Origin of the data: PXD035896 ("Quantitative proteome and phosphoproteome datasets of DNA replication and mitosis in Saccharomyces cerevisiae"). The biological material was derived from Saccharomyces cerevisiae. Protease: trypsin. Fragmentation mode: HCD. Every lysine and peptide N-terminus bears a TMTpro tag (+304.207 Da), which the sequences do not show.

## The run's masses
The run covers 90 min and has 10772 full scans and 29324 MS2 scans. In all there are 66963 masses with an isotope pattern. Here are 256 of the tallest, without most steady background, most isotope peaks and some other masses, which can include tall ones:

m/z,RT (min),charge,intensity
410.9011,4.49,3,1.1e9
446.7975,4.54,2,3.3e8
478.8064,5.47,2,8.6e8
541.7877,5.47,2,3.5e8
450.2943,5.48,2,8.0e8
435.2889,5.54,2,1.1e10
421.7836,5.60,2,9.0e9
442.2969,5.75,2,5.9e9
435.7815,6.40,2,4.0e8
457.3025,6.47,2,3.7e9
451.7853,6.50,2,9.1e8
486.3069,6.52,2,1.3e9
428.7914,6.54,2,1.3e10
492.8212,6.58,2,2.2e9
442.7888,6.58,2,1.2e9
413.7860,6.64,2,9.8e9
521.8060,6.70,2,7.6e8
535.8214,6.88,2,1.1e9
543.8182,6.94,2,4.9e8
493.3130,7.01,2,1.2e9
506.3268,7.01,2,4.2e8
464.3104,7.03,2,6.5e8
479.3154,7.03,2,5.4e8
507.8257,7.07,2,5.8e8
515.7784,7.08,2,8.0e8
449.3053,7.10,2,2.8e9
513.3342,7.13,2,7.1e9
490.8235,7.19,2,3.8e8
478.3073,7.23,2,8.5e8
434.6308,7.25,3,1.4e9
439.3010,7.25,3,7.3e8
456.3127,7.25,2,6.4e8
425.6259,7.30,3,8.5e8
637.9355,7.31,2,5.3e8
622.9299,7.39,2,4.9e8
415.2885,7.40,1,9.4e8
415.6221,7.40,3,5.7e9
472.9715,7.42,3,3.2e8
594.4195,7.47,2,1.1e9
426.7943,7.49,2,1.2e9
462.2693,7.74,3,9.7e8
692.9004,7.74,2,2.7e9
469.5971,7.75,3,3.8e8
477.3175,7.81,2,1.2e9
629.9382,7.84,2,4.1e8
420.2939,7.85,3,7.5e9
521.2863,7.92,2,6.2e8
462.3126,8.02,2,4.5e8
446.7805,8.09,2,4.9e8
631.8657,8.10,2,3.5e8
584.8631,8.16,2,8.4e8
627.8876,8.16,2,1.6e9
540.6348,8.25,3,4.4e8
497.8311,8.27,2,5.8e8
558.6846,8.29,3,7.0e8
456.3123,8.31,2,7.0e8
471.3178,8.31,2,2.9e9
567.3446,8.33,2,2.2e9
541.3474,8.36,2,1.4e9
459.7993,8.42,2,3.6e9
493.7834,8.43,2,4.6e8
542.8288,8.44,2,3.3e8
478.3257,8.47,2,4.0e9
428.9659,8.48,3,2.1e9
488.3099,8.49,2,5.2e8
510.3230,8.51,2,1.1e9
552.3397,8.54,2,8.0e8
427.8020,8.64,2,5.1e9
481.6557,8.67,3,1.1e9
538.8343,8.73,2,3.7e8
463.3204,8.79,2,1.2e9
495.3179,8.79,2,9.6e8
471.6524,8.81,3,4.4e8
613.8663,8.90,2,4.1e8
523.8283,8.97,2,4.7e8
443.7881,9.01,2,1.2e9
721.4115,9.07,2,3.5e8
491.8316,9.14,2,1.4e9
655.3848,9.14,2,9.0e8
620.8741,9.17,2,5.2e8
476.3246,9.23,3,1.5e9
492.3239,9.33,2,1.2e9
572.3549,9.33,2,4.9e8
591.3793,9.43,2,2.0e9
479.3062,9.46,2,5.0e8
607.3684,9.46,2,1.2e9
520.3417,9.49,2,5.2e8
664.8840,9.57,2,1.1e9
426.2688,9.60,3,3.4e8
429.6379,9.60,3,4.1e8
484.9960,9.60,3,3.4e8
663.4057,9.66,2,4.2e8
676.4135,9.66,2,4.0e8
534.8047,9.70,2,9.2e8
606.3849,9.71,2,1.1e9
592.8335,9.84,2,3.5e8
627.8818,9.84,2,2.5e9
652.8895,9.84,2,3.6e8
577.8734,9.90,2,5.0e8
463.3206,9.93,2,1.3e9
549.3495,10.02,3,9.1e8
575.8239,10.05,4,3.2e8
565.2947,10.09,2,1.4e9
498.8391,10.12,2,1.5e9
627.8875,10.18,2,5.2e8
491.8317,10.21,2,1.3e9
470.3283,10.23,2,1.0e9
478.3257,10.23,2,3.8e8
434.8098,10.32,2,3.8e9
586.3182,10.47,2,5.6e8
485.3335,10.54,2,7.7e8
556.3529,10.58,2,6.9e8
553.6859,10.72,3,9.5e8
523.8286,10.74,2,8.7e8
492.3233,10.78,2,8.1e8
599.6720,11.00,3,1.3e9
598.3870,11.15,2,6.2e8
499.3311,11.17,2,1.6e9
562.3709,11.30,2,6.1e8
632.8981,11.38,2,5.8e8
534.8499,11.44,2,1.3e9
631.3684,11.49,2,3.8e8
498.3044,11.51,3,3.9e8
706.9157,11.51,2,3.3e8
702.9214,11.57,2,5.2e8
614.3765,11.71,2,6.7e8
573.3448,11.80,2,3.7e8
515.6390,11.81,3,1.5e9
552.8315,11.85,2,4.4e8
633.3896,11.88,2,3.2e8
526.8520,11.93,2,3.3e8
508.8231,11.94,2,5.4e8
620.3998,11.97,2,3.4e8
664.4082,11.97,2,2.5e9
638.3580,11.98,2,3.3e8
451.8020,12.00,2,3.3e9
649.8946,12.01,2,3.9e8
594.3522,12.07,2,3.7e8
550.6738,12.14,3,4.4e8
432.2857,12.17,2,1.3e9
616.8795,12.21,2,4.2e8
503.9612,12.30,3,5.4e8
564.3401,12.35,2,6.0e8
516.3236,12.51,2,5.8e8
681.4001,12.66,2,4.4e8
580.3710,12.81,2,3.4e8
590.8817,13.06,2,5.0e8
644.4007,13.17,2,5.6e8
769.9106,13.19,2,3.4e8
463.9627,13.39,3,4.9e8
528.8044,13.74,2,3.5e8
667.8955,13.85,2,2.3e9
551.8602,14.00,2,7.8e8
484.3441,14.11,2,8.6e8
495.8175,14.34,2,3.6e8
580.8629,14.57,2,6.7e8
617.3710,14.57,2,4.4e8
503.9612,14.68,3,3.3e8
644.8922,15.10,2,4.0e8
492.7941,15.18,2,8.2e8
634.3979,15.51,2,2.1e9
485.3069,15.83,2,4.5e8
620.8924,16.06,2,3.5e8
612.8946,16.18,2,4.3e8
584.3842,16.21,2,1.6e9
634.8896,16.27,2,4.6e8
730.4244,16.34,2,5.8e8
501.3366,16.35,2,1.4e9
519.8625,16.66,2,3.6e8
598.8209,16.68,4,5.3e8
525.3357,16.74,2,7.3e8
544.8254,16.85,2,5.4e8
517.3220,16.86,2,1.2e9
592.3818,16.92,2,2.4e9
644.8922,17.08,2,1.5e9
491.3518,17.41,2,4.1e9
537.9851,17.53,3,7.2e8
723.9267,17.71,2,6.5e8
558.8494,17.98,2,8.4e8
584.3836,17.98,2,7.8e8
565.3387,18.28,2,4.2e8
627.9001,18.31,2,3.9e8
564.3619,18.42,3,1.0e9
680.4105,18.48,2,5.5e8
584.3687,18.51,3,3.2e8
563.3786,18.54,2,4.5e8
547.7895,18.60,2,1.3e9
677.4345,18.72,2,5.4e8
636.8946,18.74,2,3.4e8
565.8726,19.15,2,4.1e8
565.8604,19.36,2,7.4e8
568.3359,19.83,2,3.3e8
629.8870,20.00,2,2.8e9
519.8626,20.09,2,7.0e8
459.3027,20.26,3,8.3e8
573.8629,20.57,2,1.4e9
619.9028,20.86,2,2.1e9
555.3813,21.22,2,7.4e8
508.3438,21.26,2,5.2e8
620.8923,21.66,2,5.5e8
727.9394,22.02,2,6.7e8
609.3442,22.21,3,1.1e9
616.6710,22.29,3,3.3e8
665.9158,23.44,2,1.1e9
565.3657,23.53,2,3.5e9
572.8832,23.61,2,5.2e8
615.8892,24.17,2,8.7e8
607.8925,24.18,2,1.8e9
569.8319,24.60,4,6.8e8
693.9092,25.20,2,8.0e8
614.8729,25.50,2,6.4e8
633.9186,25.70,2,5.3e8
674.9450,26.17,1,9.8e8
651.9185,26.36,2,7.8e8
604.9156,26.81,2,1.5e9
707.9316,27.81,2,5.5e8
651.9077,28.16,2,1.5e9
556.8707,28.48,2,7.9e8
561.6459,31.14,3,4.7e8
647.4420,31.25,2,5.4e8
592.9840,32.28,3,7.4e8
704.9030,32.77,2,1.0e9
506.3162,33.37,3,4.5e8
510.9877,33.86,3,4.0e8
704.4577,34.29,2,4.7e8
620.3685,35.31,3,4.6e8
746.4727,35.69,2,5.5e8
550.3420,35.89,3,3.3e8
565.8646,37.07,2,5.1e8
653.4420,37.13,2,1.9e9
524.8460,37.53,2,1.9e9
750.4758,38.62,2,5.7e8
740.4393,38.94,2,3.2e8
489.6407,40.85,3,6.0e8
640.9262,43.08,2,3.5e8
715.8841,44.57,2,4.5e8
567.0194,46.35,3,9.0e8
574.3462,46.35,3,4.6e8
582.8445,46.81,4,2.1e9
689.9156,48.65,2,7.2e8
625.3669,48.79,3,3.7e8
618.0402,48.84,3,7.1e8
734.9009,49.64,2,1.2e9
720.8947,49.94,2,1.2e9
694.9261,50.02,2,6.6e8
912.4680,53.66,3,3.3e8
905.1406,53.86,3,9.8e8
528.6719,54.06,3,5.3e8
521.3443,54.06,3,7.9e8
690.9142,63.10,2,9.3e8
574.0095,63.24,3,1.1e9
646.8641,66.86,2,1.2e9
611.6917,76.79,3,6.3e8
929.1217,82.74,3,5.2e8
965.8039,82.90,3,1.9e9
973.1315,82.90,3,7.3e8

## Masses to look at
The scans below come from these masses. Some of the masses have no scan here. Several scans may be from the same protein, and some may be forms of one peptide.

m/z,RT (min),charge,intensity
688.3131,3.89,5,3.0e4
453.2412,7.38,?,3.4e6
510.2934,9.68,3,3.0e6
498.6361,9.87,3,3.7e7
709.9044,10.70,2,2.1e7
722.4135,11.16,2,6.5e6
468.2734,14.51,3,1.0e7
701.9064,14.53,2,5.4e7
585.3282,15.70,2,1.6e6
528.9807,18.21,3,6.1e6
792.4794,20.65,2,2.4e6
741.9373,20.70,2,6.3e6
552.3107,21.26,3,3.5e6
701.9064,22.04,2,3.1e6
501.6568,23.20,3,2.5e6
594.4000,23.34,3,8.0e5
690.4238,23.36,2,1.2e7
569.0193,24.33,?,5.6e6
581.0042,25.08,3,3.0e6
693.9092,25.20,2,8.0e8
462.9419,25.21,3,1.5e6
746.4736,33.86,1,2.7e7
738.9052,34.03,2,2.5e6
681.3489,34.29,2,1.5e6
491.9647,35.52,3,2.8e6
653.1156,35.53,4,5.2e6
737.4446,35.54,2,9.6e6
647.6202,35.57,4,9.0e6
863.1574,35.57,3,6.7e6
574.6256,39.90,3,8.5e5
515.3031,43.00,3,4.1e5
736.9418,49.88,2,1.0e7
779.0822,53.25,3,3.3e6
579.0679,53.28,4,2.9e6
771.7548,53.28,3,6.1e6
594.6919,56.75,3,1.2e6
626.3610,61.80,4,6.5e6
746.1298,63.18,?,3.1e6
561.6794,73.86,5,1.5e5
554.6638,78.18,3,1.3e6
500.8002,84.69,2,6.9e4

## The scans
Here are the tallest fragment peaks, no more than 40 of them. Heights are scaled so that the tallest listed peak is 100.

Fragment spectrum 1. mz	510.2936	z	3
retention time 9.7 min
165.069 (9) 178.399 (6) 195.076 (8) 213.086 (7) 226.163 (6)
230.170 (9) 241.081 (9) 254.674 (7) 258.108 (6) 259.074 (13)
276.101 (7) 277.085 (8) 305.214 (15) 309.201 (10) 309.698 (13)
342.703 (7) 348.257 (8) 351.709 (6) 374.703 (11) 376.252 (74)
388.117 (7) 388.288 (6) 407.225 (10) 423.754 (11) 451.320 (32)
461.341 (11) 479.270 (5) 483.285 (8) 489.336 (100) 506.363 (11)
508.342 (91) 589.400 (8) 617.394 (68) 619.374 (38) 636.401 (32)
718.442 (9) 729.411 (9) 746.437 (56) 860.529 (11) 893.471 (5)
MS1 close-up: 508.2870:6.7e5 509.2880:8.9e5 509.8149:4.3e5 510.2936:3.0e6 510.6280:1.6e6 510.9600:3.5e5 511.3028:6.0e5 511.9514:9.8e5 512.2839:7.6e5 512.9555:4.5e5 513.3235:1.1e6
Proposed peptides:
  AIQEM[Oxidation]QGK (confident)
Source protein: Nuclear localization sequence-binding protein (NSR1, P27476)
Ion assignments: b2 489.336, y2 508.342, b1 376.252, b3 617.394, b4 746.437, y3-NH3 619.374, y3 636.401, y1 451.320, cleaved tag 305.214, internal EM[Oxidation]-H2O 259.074, a2 461.341, b4-NH3 729.411, a4 718.442, a3 589.400, a1 348.257, internal EM[Oxidation] 277.085, internal M[Oxidation]Q 276.101, y2++ 254.674, y1++ 226.163, internal QE 258.108, b5 893.471

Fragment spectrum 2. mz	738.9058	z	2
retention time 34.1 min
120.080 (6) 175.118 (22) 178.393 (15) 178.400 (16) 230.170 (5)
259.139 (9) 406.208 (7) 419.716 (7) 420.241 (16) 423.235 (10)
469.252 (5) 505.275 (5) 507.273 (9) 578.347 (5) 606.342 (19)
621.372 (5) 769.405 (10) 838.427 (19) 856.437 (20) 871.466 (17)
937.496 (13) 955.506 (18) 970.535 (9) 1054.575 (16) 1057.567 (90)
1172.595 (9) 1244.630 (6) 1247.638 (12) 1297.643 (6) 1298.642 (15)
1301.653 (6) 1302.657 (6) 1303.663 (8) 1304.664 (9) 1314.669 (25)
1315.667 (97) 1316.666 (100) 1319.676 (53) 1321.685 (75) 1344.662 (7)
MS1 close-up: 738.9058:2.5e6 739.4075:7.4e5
Proposed peptides:
  DSVYSVVFTR (confident)
Source protein: General transcriptional corepressor TUP1 (TUP1, P16649)
Ion assignments: y9 1057.567, y1 175.118, b5 856.437, b5-H2O 838.427, b3 606.342, b6 955.506, y7 871.466, b7 1054.575, b1 420.241, b6-H2O 937.496, b4 769.405, y3 423.235, b2 507.273, y8 970.535, y2-NH3 259.139, y3-NH3 406.208, Imm-F 120.080, y5 621.372, a3 578.347, y4-NH3 505.275

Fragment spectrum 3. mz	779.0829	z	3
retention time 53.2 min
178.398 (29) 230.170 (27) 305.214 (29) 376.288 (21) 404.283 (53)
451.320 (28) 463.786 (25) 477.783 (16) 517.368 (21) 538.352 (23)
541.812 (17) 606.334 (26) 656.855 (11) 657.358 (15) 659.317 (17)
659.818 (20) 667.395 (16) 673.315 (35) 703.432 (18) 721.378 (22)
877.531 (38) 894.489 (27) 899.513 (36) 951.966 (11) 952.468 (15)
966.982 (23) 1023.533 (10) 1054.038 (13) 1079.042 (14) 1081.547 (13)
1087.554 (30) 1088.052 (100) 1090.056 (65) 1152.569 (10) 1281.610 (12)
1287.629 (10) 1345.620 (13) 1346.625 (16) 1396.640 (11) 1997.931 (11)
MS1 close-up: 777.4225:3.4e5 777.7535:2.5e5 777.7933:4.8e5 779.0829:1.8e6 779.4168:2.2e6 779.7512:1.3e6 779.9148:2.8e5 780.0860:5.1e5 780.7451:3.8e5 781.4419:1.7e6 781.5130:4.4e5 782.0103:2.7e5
Proposed peptides: not identified

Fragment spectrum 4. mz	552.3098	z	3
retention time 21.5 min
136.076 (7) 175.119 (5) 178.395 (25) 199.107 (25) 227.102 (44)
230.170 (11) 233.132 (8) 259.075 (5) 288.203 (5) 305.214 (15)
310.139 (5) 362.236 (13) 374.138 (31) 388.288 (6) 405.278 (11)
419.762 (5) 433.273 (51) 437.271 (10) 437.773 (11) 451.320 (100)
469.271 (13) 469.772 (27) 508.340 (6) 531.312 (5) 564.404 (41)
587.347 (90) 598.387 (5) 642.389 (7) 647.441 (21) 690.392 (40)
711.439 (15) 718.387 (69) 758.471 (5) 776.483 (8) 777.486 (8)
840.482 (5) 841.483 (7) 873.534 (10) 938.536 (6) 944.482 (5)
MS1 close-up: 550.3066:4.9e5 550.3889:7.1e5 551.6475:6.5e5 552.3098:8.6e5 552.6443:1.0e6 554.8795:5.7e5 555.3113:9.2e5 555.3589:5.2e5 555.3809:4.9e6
Proposed peptides:
  GAPGMPEM[Oxidation]LK (confident)
Source protein: Dihydroxy-acid dehydratase, mitochondrial (ILV3, P39522)
Ion assignments: y1 451.320, b4 587.347, b5 718.387, b2 433.273, internal PE 227.102, y2 564.404, a5 690.392, internal PEM[Oxidation] 374.138, internal PE-CO 199.107, y3-CH4SO 647.441, cleaved tag 305.214, y3 711.439, b1 362.236, y5++ 469.271, a2 405.278, y5-CH4SO 873.534, y5-CH4SO++ 437.271, y4-CH4SO 776.483, y4 840.482, b7 944.482

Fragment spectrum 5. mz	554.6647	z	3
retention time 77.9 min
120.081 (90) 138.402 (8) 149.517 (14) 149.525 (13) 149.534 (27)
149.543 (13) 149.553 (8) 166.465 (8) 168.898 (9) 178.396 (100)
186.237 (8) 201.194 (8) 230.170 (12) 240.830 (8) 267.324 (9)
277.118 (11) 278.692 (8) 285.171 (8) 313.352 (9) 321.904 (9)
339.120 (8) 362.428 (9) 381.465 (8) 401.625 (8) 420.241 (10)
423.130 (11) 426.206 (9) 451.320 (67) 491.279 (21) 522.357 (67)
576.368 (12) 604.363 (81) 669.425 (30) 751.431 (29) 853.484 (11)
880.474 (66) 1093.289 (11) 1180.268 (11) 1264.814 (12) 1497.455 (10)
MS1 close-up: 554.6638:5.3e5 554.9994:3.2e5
Proposed peptides:
  DAIFELFAK (confident)
Source protein: Nuclear localization sequence-binding protein (NSR1, P27476)
Ion assignments: Imm-F 120.081, b3 604.363, y1 451.320, y2 522.357, b5 880.474, y3 669.425, b4 751.431, b2 491.279, a3 576.368, internal FE 277.118, b1 420.241

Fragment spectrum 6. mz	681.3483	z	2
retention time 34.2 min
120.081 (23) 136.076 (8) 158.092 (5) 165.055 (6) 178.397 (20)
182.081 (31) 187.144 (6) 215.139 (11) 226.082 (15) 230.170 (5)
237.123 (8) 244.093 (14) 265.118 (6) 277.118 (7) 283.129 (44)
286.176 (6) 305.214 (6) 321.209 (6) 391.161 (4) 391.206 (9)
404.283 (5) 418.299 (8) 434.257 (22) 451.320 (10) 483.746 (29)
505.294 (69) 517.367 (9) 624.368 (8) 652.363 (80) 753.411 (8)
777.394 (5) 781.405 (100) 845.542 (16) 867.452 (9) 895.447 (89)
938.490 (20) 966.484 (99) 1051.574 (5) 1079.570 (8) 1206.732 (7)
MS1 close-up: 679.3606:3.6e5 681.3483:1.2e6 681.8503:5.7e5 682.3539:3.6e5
Proposed peptides:
  EAFENAITY (confident)
Source protein: Dihydroxy-acid dehydratase, mitochondrial (ILV3, P39522)
Ion assignments: b4 781.405, b6 966.484, b5 895.447, b3 652.363, b2 505.294, y2 283.129, y1 182.081, Imm-F 120.081, b1 434.257, a6 938.490, internal EN-H2O 226.082, internal EN 244.093, internal IT 215.139, a5 867.452, b7 1079.570, a4 753.411, Imm-Y 136.076, a3 624.368, internal FE 277.118, y2-H2O 265.118, internal AIT 286.176, cleaved tag 305.214, internal IT-CO 187.144, a7 1051.574, internal FEN 391.161

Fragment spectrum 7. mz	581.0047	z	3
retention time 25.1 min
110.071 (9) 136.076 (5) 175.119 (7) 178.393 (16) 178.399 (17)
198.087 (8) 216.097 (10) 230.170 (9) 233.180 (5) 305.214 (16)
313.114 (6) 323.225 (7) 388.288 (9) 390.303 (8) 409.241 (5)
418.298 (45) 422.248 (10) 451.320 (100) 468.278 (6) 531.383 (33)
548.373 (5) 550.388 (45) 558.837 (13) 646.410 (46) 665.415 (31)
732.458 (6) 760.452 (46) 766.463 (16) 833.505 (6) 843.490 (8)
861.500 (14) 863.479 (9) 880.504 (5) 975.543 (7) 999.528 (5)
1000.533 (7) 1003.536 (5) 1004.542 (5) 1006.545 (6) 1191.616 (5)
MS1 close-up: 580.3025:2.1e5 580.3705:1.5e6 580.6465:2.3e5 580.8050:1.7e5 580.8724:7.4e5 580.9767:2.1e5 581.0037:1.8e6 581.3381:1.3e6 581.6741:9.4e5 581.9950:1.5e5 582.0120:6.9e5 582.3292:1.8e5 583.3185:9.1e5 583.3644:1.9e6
Proposed peptides:
  LLDNTNTDVK (confident)
Source protein: Enhancer of translation termination 1 (ETT1, Q08421)
Ion assignments: y1 451.320, b4 760.452, b3 646.410, y2 550.388, b1 418.298, b2 531.383, y3 665.415, y4 766.463, cleaved tag 305.214, b5 861.500, internal NT 216.097, y5-NH3 863.479, b5-H2O 843.490, internal NT-H2O 198.087, a1 390.303, b6 975.543, a5 833.505, a4 732.458, b8 1191.616, y5 880.504

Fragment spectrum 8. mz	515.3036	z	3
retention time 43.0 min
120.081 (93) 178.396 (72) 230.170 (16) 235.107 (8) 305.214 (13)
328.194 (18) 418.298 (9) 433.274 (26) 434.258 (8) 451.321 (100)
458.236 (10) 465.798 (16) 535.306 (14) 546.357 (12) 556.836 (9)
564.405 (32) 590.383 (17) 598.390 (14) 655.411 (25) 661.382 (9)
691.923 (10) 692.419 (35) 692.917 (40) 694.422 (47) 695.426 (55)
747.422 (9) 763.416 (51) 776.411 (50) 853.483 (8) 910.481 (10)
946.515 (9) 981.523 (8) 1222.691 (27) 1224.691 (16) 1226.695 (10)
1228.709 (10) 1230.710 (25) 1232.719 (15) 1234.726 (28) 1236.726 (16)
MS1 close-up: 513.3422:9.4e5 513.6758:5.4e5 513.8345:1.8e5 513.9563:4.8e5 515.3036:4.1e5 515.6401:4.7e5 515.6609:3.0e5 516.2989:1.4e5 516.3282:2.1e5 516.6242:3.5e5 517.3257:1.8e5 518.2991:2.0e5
Proposed peptides:
  GALDDLGFK (fairly confident)
Source protein: Glycogen phosphorylase (GPH1, P06738)
Ion assignments: y1 451.321, Imm-F 120.081, b5 776.411, b2 433.274, y3 655.411, y2 598.390, cleaved tag 305.214, b3 546.357, b7 946.515, b4 661.382, y6-NH3 981.523

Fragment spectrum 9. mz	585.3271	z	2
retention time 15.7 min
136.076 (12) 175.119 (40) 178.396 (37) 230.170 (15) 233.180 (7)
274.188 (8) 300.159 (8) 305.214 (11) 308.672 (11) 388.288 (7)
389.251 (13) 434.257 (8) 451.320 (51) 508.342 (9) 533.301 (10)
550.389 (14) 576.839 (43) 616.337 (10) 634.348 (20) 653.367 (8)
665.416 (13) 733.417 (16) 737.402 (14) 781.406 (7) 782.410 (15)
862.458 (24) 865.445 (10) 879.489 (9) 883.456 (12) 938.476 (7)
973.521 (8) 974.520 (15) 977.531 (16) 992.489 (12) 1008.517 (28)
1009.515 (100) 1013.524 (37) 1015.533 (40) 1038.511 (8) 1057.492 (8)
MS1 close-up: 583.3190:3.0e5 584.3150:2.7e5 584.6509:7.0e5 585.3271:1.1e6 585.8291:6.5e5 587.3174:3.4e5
Proposed peptides:
  EFAETLR (fairly confident)
Source protein: Cysteine proteinase 1, mitochondrial (LAP3, Q01532)
Ion assignments: y1 175.119, b3-H2O 634.348, b6-H2O 977.531, y3 389.251, cleaved tag 305.214, b1 434.257, b4 781.406

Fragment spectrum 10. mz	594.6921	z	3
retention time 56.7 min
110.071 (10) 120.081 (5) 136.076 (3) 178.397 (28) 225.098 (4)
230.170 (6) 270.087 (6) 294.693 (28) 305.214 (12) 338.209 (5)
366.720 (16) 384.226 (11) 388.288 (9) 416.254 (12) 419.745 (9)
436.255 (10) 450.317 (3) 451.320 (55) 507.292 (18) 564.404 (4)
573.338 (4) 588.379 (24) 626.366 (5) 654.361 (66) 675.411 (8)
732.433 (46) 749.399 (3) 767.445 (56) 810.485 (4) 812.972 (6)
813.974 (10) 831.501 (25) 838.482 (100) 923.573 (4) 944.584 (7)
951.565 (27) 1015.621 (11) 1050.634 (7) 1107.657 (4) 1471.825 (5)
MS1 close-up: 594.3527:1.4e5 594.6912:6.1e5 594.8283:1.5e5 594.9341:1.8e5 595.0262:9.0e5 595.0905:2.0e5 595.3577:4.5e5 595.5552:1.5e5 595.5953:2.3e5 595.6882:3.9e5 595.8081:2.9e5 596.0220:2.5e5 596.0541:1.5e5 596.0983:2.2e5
Proposed peptides:
  MAFLAIVGSHK (confident)
Source protein: Glycogen phosphorylase (GPH1, P06738)
Ion assignments: b5 838.482, b3 654.361, b4 767.445, y1 451.320, y4 732.433, y2++ 294.693, b6 951.565, y5 831.501, y2 588.379, b2 507.292, y4++ 366.720, y5++ 416.254, cleaved tag 305.214, y7 1015.621, Imm-H 110.071, b1 436.255, y3 675.411, y6 944.584, b7 1050.634, Imm-F 120.081, a3 626.366, y3++ 338.209, internal SH 225.098, a5 810.485, a6 923.573, b8 1107.657

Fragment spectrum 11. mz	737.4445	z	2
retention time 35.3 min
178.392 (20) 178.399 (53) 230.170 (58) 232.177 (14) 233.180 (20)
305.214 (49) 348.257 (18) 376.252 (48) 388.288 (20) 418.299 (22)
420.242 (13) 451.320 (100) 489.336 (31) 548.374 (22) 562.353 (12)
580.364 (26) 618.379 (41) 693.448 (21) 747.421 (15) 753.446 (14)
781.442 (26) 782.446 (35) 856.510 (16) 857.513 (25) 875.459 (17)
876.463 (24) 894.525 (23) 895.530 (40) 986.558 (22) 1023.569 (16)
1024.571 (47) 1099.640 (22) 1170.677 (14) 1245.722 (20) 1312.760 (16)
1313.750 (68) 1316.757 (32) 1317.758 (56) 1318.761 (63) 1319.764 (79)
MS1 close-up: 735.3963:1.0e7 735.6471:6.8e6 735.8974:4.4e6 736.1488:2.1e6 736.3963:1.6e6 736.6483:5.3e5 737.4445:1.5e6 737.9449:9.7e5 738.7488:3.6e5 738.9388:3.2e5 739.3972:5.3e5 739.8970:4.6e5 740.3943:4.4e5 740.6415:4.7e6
Proposed peptides:
  ALEYLEK (confident)
Source protein: Enhancer of translation termination 1 (ETT1, Q08421)
Ion assignments: y1 451.320, cleaved tag 305.214, b1 376.252, b3 618.379, b2 489.336, b4 781.442, y2 580.364, b5 894.525, y3 693.448, a1 348.257, y4 856.510, b6 1023.569, a4 753.446, y4-NH3++ 420.242, y2-H2O 562.353

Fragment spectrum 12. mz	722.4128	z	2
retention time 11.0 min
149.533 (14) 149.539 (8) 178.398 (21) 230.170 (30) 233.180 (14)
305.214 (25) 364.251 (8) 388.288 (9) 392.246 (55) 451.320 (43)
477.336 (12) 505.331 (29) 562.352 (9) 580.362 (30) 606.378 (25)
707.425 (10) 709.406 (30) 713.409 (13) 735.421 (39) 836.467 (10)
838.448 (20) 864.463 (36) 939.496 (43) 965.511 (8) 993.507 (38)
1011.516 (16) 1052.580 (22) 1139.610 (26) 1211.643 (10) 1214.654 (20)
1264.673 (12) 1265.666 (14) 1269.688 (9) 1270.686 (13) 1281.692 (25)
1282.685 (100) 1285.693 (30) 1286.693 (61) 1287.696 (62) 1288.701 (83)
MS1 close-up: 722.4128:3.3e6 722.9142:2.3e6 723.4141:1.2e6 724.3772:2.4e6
Proposed peptides:
  SITEEEK (tentative)
  SLTEEEK (tentative)
The I/L forms fit the peaks equally well.
Source protein: Ribosomal RNA-processing protein 14 (RRP14, P36080) (or a close relative)
Ion assignments (top candidate): b1 392.246, y1 451.320, y5 939.496, b4 735.421, b6 993.507, b5 864.463, y2 580.362, y3 709.406, b2 505.331, b3 606.378, cleaved tag 305.214, y6 1052.580, y4 838.448, p-H2O++ 713.409, a2 477.336, a4 707.425, a5 836.467, y2-H2O 562.352, a6 965.511, a1 364.251

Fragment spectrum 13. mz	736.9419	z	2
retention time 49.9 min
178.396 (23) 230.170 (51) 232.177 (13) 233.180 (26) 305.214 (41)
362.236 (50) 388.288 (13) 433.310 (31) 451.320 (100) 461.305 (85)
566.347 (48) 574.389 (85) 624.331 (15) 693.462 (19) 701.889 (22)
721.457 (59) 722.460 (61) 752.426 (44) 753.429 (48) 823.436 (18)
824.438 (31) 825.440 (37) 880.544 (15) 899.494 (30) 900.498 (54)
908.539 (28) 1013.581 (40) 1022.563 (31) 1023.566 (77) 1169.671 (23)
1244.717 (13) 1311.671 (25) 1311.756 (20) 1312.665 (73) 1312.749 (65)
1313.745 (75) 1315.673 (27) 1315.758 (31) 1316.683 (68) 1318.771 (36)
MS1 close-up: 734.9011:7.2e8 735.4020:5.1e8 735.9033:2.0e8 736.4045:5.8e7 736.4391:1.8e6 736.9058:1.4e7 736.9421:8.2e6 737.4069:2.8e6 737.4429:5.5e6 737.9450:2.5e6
Proposed peptides:
  GVLFWDK (confident)
Source protein: General transcriptional corepressor TUP1 (TUP1, P16649)
Ion assignments: y1 451.320, b2 461.305, b3 574.389, b4 721.457, b1 362.236, y2 566.347, y3 752.426, cleaved tag 305.214, b6 1022.563, a2 433.310, y4 899.494, a4 693.462

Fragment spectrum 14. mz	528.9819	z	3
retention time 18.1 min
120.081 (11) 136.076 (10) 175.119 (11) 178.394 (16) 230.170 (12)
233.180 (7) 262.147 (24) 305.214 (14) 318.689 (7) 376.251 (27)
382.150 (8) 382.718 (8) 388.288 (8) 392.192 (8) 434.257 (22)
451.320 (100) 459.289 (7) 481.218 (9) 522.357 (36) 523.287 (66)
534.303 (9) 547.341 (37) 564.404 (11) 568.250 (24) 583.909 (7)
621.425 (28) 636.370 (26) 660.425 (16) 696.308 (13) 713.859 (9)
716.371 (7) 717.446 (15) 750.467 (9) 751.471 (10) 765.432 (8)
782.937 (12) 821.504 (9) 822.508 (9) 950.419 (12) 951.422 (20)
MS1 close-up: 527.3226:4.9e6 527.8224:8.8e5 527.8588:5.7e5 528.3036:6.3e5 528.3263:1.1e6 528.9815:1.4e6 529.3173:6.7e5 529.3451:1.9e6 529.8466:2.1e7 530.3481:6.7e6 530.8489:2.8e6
Proposed peptides:
  AM[Oxidation]LQAEGIK (confident)
Source protein: Ribosomal RNA-processing protein 14 (RRP14, P36080)
Ion assignments: y1 451.320, b2 523.287, y3 621.425, b1 376.251, b3 636.370, cleaved tag 305.214, y2 564.404, y4 750.467, y5 821.504, b2-CH4SO 459.289

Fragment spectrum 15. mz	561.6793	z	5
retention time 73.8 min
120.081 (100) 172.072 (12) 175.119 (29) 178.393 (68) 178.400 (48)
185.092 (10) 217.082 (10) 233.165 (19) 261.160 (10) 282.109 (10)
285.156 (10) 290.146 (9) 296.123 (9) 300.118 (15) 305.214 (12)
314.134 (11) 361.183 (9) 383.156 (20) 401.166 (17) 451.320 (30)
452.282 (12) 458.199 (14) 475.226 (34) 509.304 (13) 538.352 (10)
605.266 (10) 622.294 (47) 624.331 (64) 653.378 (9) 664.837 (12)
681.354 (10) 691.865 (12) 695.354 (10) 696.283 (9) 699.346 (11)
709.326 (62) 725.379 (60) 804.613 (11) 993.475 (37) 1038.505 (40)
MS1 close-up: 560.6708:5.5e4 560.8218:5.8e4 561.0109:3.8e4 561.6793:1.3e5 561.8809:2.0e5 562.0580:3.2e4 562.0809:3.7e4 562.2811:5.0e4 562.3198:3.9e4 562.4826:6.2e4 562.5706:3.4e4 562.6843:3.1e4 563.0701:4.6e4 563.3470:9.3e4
Proposed peptides:
  FGDTPSEPSDTLFLGNLSFNADR (confident)
Source protein: Nuclear localization sequence-binding protein (NSR1, P27476)
Ion assignments: Imm-F 120.081, b3 624.331, y6 709.326, b4 725.379, y5 622.294, b7 1038.505, y9 993.475, y4 475.226, y1 175.119, internal LF-CO 233.165, internal DTPS 401.166, internal PSD 300.118, y4-NH3 458.199, b2 509.304, b1 452.282, cleaved tag 305.214, internal GN 172.072, internal DTP 314.134, internal LF 261.160, internal LGN 285.156, internal DT 217.082, internal PSD-H2O 282.109, internal PS 185.092, y5-NH3 605.266, y2 290.146, internal DTP-H2O 296.123, y3 361.183

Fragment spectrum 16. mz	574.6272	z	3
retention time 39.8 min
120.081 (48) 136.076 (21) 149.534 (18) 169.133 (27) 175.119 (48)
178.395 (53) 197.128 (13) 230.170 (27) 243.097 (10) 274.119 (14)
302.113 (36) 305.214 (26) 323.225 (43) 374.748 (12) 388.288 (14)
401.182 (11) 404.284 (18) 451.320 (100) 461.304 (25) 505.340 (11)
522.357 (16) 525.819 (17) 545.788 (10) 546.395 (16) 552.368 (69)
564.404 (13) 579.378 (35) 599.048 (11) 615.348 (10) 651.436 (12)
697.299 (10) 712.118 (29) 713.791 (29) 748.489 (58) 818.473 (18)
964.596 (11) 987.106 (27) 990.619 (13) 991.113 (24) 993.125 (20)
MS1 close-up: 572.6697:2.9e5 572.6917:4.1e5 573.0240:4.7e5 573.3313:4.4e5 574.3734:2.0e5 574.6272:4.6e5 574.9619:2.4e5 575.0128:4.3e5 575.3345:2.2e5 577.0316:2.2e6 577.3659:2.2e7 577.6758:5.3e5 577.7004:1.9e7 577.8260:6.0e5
Proposed peptides: unknown

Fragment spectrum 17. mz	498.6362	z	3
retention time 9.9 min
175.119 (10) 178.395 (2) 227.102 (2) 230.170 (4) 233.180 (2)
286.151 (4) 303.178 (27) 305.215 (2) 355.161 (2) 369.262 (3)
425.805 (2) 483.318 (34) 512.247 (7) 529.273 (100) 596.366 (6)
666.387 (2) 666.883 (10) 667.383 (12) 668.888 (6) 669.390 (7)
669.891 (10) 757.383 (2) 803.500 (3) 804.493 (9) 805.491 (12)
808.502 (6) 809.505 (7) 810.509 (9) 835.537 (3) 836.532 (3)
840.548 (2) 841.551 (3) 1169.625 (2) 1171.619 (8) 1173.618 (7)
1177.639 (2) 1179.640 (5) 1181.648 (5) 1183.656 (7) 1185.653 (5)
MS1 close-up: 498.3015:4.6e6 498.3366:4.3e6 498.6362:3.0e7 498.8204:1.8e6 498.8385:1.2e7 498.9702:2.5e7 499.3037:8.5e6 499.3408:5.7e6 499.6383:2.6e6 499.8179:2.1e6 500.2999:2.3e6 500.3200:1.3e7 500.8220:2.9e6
Proposed peptides:
  KLDPEQR (confident)
Source protein: Ribosomal RNA-processing protein 14 (RRP14, P36080)
Ion assignments: y4 529.273, b3++ 483.318, y2 303.178, y1 175.119, y4-NH3 512.247, b5++ 596.366, y2-NH3 286.151, b1++ 369.262, b2++ 425.805, y6 757.383, cleaved tag 305.215, internal PE 227.102, internal PEQ 355.161

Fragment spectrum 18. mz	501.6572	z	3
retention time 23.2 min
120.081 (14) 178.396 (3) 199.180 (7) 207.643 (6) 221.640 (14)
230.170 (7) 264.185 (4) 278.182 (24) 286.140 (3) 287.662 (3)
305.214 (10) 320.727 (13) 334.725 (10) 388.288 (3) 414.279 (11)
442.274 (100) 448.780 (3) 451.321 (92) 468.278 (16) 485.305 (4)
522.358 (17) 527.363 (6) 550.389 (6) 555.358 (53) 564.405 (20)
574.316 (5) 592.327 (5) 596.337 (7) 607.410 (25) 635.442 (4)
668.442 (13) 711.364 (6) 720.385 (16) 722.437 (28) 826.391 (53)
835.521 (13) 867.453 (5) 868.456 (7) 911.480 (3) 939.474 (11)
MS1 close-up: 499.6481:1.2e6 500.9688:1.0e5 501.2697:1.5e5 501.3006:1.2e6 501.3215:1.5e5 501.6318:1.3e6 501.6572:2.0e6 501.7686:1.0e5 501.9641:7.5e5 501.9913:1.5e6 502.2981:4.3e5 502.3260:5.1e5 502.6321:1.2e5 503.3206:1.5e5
Proposed peptides:
  HIIIDGVK (confident)
Source protein: Glyceraldehyde-3-phosphate dehydrogenase 1 (TDH1, P00360)
Ion assignments: b1 442.274, y1 451.321, b2 555.358, y4 722.437, y3 607.410, b2++ 278.182, b1++ 221.640, y5 835.521, b3 668.442, a1 414.279, cleaved tag 305.214, b3++ 334.725, a2 527.363, y2 550.389, b5++ 448.780, internal IDG 286.140

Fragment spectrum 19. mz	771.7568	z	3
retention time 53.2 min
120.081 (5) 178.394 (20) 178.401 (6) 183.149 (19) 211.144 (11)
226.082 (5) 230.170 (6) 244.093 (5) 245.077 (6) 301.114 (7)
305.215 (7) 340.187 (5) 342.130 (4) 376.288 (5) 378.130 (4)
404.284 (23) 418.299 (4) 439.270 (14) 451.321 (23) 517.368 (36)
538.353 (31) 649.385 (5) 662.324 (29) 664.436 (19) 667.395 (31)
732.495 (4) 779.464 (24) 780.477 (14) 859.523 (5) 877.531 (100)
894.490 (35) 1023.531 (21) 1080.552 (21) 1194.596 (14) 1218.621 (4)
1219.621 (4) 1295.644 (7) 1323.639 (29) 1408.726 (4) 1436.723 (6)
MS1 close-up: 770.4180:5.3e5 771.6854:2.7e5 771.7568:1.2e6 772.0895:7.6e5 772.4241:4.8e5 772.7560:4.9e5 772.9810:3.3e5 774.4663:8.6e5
Proposed peptides:
  VIFDDEGNEIPLESK (confident)
Source protein: Ribosomal RNA-processing protein 14 (RRP14, P36080)
Ion assignments: y5 877.531, b2 517.368, b5 894.490, y2 538.353, y3 667.395, b9 1323.639, b4 779.464, y1 451.321, b1 404.284, b6 1023.531, b7 1080.552, internal IP-CO 183.149, b3 664.436, b8 1194.596, y5++ 439.270, y4 780.477, internal IP 211.144, cleaved tag 305.215, a9 1295.644, internal EGN 301.114, internal DE 245.077, b10 1436.723, internal NE 244.093, y3-H2O 649.385, a1 376.288, internal EIP 340.187, Imm-F 120.081, y5-H2O 859.523, internal NE-H2O 226.082, internal FDD 378.130, a10 1408.726

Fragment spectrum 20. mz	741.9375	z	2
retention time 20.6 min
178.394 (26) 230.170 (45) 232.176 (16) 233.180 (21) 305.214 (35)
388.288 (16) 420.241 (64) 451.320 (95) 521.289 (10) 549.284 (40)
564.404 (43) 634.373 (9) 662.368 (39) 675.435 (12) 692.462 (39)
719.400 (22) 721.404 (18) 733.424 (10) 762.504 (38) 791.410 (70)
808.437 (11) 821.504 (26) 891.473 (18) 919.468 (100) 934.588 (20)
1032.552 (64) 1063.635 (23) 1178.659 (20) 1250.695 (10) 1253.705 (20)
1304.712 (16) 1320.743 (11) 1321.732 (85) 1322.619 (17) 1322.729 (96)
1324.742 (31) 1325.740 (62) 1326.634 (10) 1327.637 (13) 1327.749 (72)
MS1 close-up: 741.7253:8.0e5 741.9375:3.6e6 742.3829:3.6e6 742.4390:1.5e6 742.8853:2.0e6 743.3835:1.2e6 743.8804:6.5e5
Proposed peptides:
  DELEQIK (leaning)
  DEIEQLK (doubtful)
The I/L forms fit the peaks equally well.
Source protein: Ribosomal RNA-processing protein 14 (RRP14, P36080) (or a close relative)
Ion assignments (top candidate): b5 919.468, y1 451.320, b4 791.410, b6 1032.552, b1 420.241, y2 564.404, b2 549.284, b3 662.368, y3 692.462, cleaved tag 305.214, y4 821.504, y6 1063.635, y5 934.588, a5 891.473, y3-NH3 675.435, p-NH3++ 733.424, a2 521.289, a3 634.373

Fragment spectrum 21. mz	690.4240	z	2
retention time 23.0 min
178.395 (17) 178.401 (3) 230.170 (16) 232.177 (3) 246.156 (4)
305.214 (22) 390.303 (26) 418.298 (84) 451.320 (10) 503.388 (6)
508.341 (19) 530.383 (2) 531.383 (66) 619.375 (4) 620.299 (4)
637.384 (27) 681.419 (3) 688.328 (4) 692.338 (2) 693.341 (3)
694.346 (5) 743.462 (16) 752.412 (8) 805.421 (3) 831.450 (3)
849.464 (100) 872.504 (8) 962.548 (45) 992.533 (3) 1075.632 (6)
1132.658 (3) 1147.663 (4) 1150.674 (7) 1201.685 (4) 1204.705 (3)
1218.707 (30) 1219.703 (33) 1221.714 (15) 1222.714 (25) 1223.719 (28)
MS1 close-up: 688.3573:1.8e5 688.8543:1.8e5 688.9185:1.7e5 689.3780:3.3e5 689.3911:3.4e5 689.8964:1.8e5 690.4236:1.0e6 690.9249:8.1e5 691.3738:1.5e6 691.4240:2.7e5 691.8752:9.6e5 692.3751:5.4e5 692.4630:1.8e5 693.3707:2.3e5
Proposed peptides:
  IIPDADK (leaning)
Source protein: Protein ECM5 (ECM5, Q03214), if the peptide is right
Ion assignments: y5 849.464, b1 418.298, b2 531.383, y6 962.548, y3 637.384, a1 390.303, cleaved tag 305.214, b4 743.462, y1 451.320, y4 752.412, a2 503.388, y3-H2O 619.375, y5-H2O 831.450, p-H2O++ 681.419

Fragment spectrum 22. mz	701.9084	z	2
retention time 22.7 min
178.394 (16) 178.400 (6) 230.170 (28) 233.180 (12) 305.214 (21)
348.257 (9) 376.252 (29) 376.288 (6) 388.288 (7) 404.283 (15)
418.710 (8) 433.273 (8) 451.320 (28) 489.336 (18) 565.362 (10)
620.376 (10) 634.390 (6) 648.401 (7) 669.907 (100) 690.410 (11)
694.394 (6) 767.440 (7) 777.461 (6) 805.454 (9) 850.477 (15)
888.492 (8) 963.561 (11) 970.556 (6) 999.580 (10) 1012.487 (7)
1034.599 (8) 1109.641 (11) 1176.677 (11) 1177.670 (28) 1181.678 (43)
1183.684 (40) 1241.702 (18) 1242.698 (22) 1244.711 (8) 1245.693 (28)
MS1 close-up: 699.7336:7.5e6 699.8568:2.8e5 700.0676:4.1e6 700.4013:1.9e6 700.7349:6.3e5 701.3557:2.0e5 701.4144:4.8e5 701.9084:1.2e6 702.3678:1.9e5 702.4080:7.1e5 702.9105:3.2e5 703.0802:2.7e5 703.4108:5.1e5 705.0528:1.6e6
Proposed peptides:
  ALMANM[Oxidation]K (fairly confident)
  ALM[Oxidation]ANMK (doubtful)
The peaks do not settle the modification site.
Source protein: Translation machinery-associated protein 7 (TMA7, Q3E764)
Ion assignments (top candidate): p-CH4SO++ 669.907, b1 376.252, y1 451.320, cleaved tag 305.214, b2 489.336, y5-CH4SO 850.477, y6-CH4SO 963.561, b3 620.376, b5 805.454, a1 348.257, b6-CH4SO 888.492, y3-CH4SO 648.401, a5 777.461

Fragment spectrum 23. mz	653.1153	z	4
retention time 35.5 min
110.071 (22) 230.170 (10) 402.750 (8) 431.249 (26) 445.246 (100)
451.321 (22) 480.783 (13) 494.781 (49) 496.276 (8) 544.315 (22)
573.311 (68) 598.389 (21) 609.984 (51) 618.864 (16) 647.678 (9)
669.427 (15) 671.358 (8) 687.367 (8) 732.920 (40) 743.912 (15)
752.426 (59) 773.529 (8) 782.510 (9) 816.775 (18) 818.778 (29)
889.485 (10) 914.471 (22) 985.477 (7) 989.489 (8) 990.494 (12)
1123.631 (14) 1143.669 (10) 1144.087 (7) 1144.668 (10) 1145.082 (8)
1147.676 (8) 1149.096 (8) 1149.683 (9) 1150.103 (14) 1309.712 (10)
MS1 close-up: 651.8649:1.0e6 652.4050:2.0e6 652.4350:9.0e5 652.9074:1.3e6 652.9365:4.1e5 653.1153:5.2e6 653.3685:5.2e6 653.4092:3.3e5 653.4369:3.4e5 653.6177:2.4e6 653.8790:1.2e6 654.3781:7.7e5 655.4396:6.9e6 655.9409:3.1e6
Proposed peptides:
  KQQQDLDPEDIAFK with a sodium ion in place of a proton (+21.982 Da); the site is not settled (tentative)
Source protein: Translation machinery-associated protein 7 (TMA7, Q3E764), if the peptide is right
Ion assignments: y7++ 573.311, b7++ 732.920, y1 451.321, b10++ 914.471, y2 598.389, b5++ 618.864, y3 669.427, y4 782.510, y9++ 687.367

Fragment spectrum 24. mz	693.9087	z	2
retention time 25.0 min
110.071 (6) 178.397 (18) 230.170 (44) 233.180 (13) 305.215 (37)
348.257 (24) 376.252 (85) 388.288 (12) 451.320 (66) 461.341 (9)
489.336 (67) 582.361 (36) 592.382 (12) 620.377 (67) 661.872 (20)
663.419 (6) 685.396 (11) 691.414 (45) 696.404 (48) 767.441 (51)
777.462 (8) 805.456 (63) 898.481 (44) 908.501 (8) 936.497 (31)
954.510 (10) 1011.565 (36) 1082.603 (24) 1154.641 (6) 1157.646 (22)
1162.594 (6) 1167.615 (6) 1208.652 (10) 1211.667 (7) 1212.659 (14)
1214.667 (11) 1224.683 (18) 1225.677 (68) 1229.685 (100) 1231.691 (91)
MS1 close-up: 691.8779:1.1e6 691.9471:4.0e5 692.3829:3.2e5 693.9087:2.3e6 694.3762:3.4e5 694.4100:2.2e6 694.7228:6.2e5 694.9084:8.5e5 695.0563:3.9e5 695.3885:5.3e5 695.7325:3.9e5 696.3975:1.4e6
Against scan 22, this peptide measures about 16.00 Da lighter. Recurring here: that scan's b1, b2, b3, b5 and y1.
Proposed peptides:
  ALMANMK (confident)
Source protein: Translation machinery-associated protein 7 (TMA7, Q3E764)
Ion assignments: b1 376.252, b2 489.336, b3 620.377, y1 451.320, b5 805.456, y4 767.441, y3 696.404, b4 691.414, y5 898.481, cleaved tag 305.215, y6 1011.565, y2 582.361, b6 936.497, a1 348.257, a3 592.382, p-NH3++ 685.396, a2 461.341, a6 908.501, a5 777.462, a4 663.419

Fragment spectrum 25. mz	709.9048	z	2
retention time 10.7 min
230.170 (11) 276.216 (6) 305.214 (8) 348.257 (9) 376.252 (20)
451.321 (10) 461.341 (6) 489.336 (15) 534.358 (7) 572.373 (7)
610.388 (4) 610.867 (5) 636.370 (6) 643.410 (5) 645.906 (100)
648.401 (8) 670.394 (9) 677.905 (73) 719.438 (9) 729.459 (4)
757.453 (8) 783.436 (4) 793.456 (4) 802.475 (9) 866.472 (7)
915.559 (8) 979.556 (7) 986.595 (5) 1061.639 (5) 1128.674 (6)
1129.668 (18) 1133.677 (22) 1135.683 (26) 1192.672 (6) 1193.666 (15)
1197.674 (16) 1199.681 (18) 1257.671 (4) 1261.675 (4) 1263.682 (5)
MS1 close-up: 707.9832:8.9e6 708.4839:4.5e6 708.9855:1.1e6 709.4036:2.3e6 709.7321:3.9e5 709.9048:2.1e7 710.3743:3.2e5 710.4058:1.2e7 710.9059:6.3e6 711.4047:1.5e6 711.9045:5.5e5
Relative to scan 22, the neutral mass is about 15.99 Da heavier. Shared peaks include that scan's b1, b2 and y1. Shifted by that mass: scan 22's b3 to 636.370.
Proposed peptides:
  ALM[Oxidation]ANM[Oxidation]K (fairly confident)
Source protein: Translation machinery-associated protein 7 (TMA7, Q3E764)
Ion assignments: p-CH4SO++ 677.905, b1 376.252, b2 489.336, y1 451.321, a1 348.257, y4-CH4SO 719.438, cleaved tag 305.214, b5-CH4SO 757.453, y3-CH4SO 648.401, y5-CH4SO 866.472, b3-CH4SO 572.373, y6-CH4SO 979.556, y2-CH4SO 534.358, a2 461.341, b3 636.370, b4-CH4SO 643.410, y4 783.436

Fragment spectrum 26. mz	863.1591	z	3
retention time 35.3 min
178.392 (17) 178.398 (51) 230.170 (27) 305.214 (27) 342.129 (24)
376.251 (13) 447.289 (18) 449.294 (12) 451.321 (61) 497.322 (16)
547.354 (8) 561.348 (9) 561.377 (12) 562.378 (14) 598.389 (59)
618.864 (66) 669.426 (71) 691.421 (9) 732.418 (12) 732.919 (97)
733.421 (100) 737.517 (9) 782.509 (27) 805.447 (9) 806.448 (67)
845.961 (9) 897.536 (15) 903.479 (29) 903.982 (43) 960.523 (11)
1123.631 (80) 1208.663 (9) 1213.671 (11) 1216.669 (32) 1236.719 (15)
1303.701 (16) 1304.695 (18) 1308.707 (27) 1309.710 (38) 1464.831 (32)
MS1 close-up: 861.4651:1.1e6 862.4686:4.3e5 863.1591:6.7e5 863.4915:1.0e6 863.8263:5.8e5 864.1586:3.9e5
Proposed peptides:
  KQQQDLDPEDIAFK (confident)
Source protein: Translation machinery-associated protein 7 (TMA7, Q3E764)
Ion assignments: b7++ isotope 733.421, b7++ 732.919, y7 1123.631, y3 669.426, b5++ 618.864, y1 451.321, y2 598.389, b10++ isotope 903.982, b7 1464.831, b10++ 903.479, y4 782.509, cleaved tag 305.214, internal DPE 342.129, b3++ 497.322, y5 897.536, b5 1236.719, b1 737.517, b4++ 561.348, b9++ 845.961

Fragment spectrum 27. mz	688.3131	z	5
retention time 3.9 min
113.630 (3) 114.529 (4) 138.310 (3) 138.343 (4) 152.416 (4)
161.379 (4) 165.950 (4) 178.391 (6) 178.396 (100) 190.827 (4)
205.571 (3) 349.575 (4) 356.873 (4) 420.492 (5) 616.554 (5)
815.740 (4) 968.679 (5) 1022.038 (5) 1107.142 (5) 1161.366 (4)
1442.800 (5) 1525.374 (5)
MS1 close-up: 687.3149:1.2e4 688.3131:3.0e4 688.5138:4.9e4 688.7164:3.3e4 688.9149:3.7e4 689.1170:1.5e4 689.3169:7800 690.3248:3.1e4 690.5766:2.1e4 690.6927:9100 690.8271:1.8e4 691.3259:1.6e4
Proposed peptides: no reliable match

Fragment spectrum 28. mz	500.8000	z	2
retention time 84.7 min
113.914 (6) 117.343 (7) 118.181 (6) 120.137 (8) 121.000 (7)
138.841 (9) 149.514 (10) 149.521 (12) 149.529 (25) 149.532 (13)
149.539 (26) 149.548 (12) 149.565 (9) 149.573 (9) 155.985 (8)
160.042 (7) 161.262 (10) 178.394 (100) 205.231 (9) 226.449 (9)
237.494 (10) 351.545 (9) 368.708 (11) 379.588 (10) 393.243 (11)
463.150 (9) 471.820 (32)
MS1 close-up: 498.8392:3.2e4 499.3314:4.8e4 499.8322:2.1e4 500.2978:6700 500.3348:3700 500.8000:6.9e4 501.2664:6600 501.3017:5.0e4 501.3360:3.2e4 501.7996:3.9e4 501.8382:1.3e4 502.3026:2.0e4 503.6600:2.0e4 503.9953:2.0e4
Proposed peptides: no reliable match

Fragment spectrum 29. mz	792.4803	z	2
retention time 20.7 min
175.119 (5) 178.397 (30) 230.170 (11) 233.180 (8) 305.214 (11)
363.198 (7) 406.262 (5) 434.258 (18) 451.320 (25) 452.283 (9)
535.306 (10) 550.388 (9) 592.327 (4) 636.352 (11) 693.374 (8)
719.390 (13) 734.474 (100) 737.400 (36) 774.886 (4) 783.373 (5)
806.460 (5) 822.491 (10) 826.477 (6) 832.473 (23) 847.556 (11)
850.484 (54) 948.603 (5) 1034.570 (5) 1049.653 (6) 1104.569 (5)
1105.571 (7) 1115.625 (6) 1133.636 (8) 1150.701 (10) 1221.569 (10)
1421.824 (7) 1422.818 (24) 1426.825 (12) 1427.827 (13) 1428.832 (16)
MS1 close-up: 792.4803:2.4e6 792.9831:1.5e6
Proposed peptides:
  ETTTLPSVK (confident)
Source protein: General transcriptional corepressor TUP1 (TUP1, P16649)
Ion assignments: y4 734.474, b5 850.484, b4 737.400, y1 451.320, b5-H2O 832.473, b1 434.258, b4-H2O 719.390, y5 847.556, cleaved tag 305.214, b3 636.352, b2 535.306, y8 1150.701, a5 822.491, y2 550.388, b8 1133.636, b8-H2O 1115.625, y7 1049.653, a1 406.262, y6 948.603, b7 1034.570

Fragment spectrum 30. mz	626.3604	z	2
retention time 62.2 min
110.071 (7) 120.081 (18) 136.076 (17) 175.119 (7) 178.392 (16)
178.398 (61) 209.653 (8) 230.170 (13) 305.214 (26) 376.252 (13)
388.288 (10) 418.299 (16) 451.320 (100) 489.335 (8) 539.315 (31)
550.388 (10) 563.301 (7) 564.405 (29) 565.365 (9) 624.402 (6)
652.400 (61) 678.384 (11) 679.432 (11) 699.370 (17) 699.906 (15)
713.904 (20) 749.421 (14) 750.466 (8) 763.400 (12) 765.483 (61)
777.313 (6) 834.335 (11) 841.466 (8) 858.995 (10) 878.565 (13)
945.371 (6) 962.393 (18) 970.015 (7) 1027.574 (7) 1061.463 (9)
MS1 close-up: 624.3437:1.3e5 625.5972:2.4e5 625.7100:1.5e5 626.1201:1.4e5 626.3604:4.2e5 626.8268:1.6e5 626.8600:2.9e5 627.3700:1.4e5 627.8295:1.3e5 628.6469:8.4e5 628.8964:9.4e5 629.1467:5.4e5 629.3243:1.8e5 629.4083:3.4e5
Proposed peptides: not identified

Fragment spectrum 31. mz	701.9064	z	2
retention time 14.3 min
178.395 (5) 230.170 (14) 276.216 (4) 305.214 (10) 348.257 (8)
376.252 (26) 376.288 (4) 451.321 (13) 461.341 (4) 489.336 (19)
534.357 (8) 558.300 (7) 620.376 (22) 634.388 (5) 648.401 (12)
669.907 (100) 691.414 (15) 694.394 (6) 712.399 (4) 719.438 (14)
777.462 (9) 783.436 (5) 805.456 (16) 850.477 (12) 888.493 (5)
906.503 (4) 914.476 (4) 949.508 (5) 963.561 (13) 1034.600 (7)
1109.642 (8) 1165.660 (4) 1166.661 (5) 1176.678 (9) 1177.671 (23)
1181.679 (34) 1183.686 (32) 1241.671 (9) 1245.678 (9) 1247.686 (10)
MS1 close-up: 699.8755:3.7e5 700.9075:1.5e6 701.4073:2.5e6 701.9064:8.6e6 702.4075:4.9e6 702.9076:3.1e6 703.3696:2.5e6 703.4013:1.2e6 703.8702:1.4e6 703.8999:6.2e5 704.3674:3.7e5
Same precursor as scan 22, but 8 min earlier. Recurring here: scan 22's b1, b2, b3, b5 and y1.
Proposed peptides:
  ALMANM[Oxidation]K (confident)
Source protein: Translation machinery-associated protein 7 (TMA7, Q3E764)
Ion assignments: p-CH4SO++ 669.907, b1 376.252, b3 620.376, b2 489.336, b5 805.456, b4 691.414, y4-CH4SO 719.438, y6-CH4SO 963.561, y1 451.321, y5-CH4SO 850.477, y3-CH4SO 648.401, cleaved tag 305.214, a5 777.462, a1 348.257, y2-CH4SO 534.357, b6-CH4SO 888.493, y4 783.436, y3 712.399, y5 914.476, a2 461.341

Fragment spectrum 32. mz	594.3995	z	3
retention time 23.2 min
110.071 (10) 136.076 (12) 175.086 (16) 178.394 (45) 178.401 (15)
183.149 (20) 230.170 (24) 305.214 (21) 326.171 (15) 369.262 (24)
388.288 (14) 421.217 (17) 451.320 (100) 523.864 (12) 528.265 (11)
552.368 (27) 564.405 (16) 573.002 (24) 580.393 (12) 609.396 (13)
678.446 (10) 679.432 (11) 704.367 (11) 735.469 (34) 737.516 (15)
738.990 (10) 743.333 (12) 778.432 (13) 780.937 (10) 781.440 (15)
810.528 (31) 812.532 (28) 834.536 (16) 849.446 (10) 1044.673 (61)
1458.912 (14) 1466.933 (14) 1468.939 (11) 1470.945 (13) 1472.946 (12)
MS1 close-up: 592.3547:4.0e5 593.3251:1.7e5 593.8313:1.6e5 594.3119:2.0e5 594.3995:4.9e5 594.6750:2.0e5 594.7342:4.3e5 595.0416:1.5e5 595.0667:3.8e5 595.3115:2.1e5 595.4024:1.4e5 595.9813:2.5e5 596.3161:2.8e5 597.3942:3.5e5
Proposed peptides:
  KPLVGGGIK (confident)
Source protein: Translation machinery-associated protein 7 (TMA7, Q3E764)
Ion assignments: y1 451.320, y8 1044.673, y5 735.469, b1++ 369.262, cleaved tag 305.214, y2 564.405, y6 834.536, b1 737.516, b7++ 609.396, b4++ 523.864, y4 678.446

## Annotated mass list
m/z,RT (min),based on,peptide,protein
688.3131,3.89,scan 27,not assigned,-
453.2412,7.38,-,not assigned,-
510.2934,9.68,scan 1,AIQEM[Oxidation]QGK,NSR1
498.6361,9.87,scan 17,KLDPEQR,RRP14
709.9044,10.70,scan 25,ALM[Oxidation]ANM[Oxidation]K,TMA7
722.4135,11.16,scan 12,SITEEEK (I or L uncertain),RRP14 (or a close relative)
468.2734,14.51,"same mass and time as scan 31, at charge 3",ALMANM[Oxidation]K,TMA7
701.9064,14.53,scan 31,ALMANM[Oxidation]K,TMA7
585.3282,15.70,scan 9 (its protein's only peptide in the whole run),EFAETLR,LAP3 (rests on one peptide)
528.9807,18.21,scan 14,AM[Oxidation]LQAEGIK,RRP14
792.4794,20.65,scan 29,ETTTLPSVK,TUP1
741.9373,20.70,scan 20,DELEQIK (I or L uncertain),RRP14 (or a close relative)
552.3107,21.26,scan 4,GAPGMPEM[Oxidation]LK,ILV3
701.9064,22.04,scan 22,ALMANM[Oxidation]K (site uncertain),TMA7
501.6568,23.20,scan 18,HIIIDGVK,TDH1
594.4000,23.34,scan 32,KPLVGGGIK,TMA7
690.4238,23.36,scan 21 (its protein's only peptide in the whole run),IIPDADK (uncertain),"ECM5, if the peptide is right (rests on one peptide)"
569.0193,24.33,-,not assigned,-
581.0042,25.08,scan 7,LLDNTNTDVK,ETT1
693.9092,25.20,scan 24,ALMANMK,TMA7
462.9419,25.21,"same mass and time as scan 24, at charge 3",ALMANMK,TMA7
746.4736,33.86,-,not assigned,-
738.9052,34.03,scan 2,DSVYSVVFTR,TUP1
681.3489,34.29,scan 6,EAFENAITY,ILV3
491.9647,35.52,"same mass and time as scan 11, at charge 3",ALEYLEK,ETT1
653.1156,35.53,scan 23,KQQQDLDPEDIAFK + a sodium ion in place of a proton (+21.982 Da) (site open) (only a guess),"TMA7, if the peptide is right"
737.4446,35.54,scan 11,ALEYLEK,ETT1
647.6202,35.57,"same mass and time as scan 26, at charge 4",KQQQDLDPEDIAFK,TMA7
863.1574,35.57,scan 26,KQQQDLDPEDIAFK,TMA7
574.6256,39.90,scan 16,not assigned,-
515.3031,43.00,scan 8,GALDDLGFK,GPH1
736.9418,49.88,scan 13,GVLFWDK,TUP1
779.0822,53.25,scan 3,not assigned,-
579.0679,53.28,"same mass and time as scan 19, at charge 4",VIFDDEGNEIPLESK,RRP14
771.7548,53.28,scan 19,VIFDDEGNEIPLESK,RRP14
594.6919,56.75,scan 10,MAFLAIVGSHK,GPH1
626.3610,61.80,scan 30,not assigned,-
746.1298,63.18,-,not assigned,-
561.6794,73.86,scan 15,FGDTPSEPSDTLFLGNLSFNADR,NSR1
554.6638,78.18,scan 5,DAIFELFAK,NSR1
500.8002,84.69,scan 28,not assigned,-

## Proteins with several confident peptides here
- Scans 1, 5 and 15: 3 peptides of Nuclear localization sequence-binding protein (NSR1, P27476). These scans cover residues 225-232 and 258-289 of its 414 residues.
- Scans 2, 13 and 29: 3 peptides of General transcriptional corepressor TUP1 (TUP1, P16649). These scans cover residues 221-229, 577-586 and 653-659 of its 713 residues.
- Scans 4 and 6: 2 peptides of Dihydroxy-acid dehydratase, mitochondrial (ILV3, P39522). These scans cover residues 282-290 and 468-477 of its 585 residues.
- Scans 7 and 11: 2 peptides of Enhancer of translation termination 1 (ETT1, Q08421). These scans cover residues 278-287 and 343-349 of its 412 residues.
- Scans 8 and 10: 2 peptides of Glycogen phosphorylase (GPH1, P06738). These scans cover residues 163-171 and 493-503 of its 902 residues.
- Scans 12, 14, 17, 19 and 20: 5 peptides of Ribosomal RNA-processing protein 14 (RRP14, P36080). These scans cover residues 54-60, 133-147, 161-167, 315-321 and 331-339 of its 434 residues. 2 of the peptides could also come from a close relative.
- Scans 22, 24, 25, 26, 31 and 32: 3 peptides of Translation machinery-associated protein 7 (TMA7, Q3E764). These scans cover residues 17-30, 42-48 and 51-59 of its 64 residues. Scan 23 may belong here too.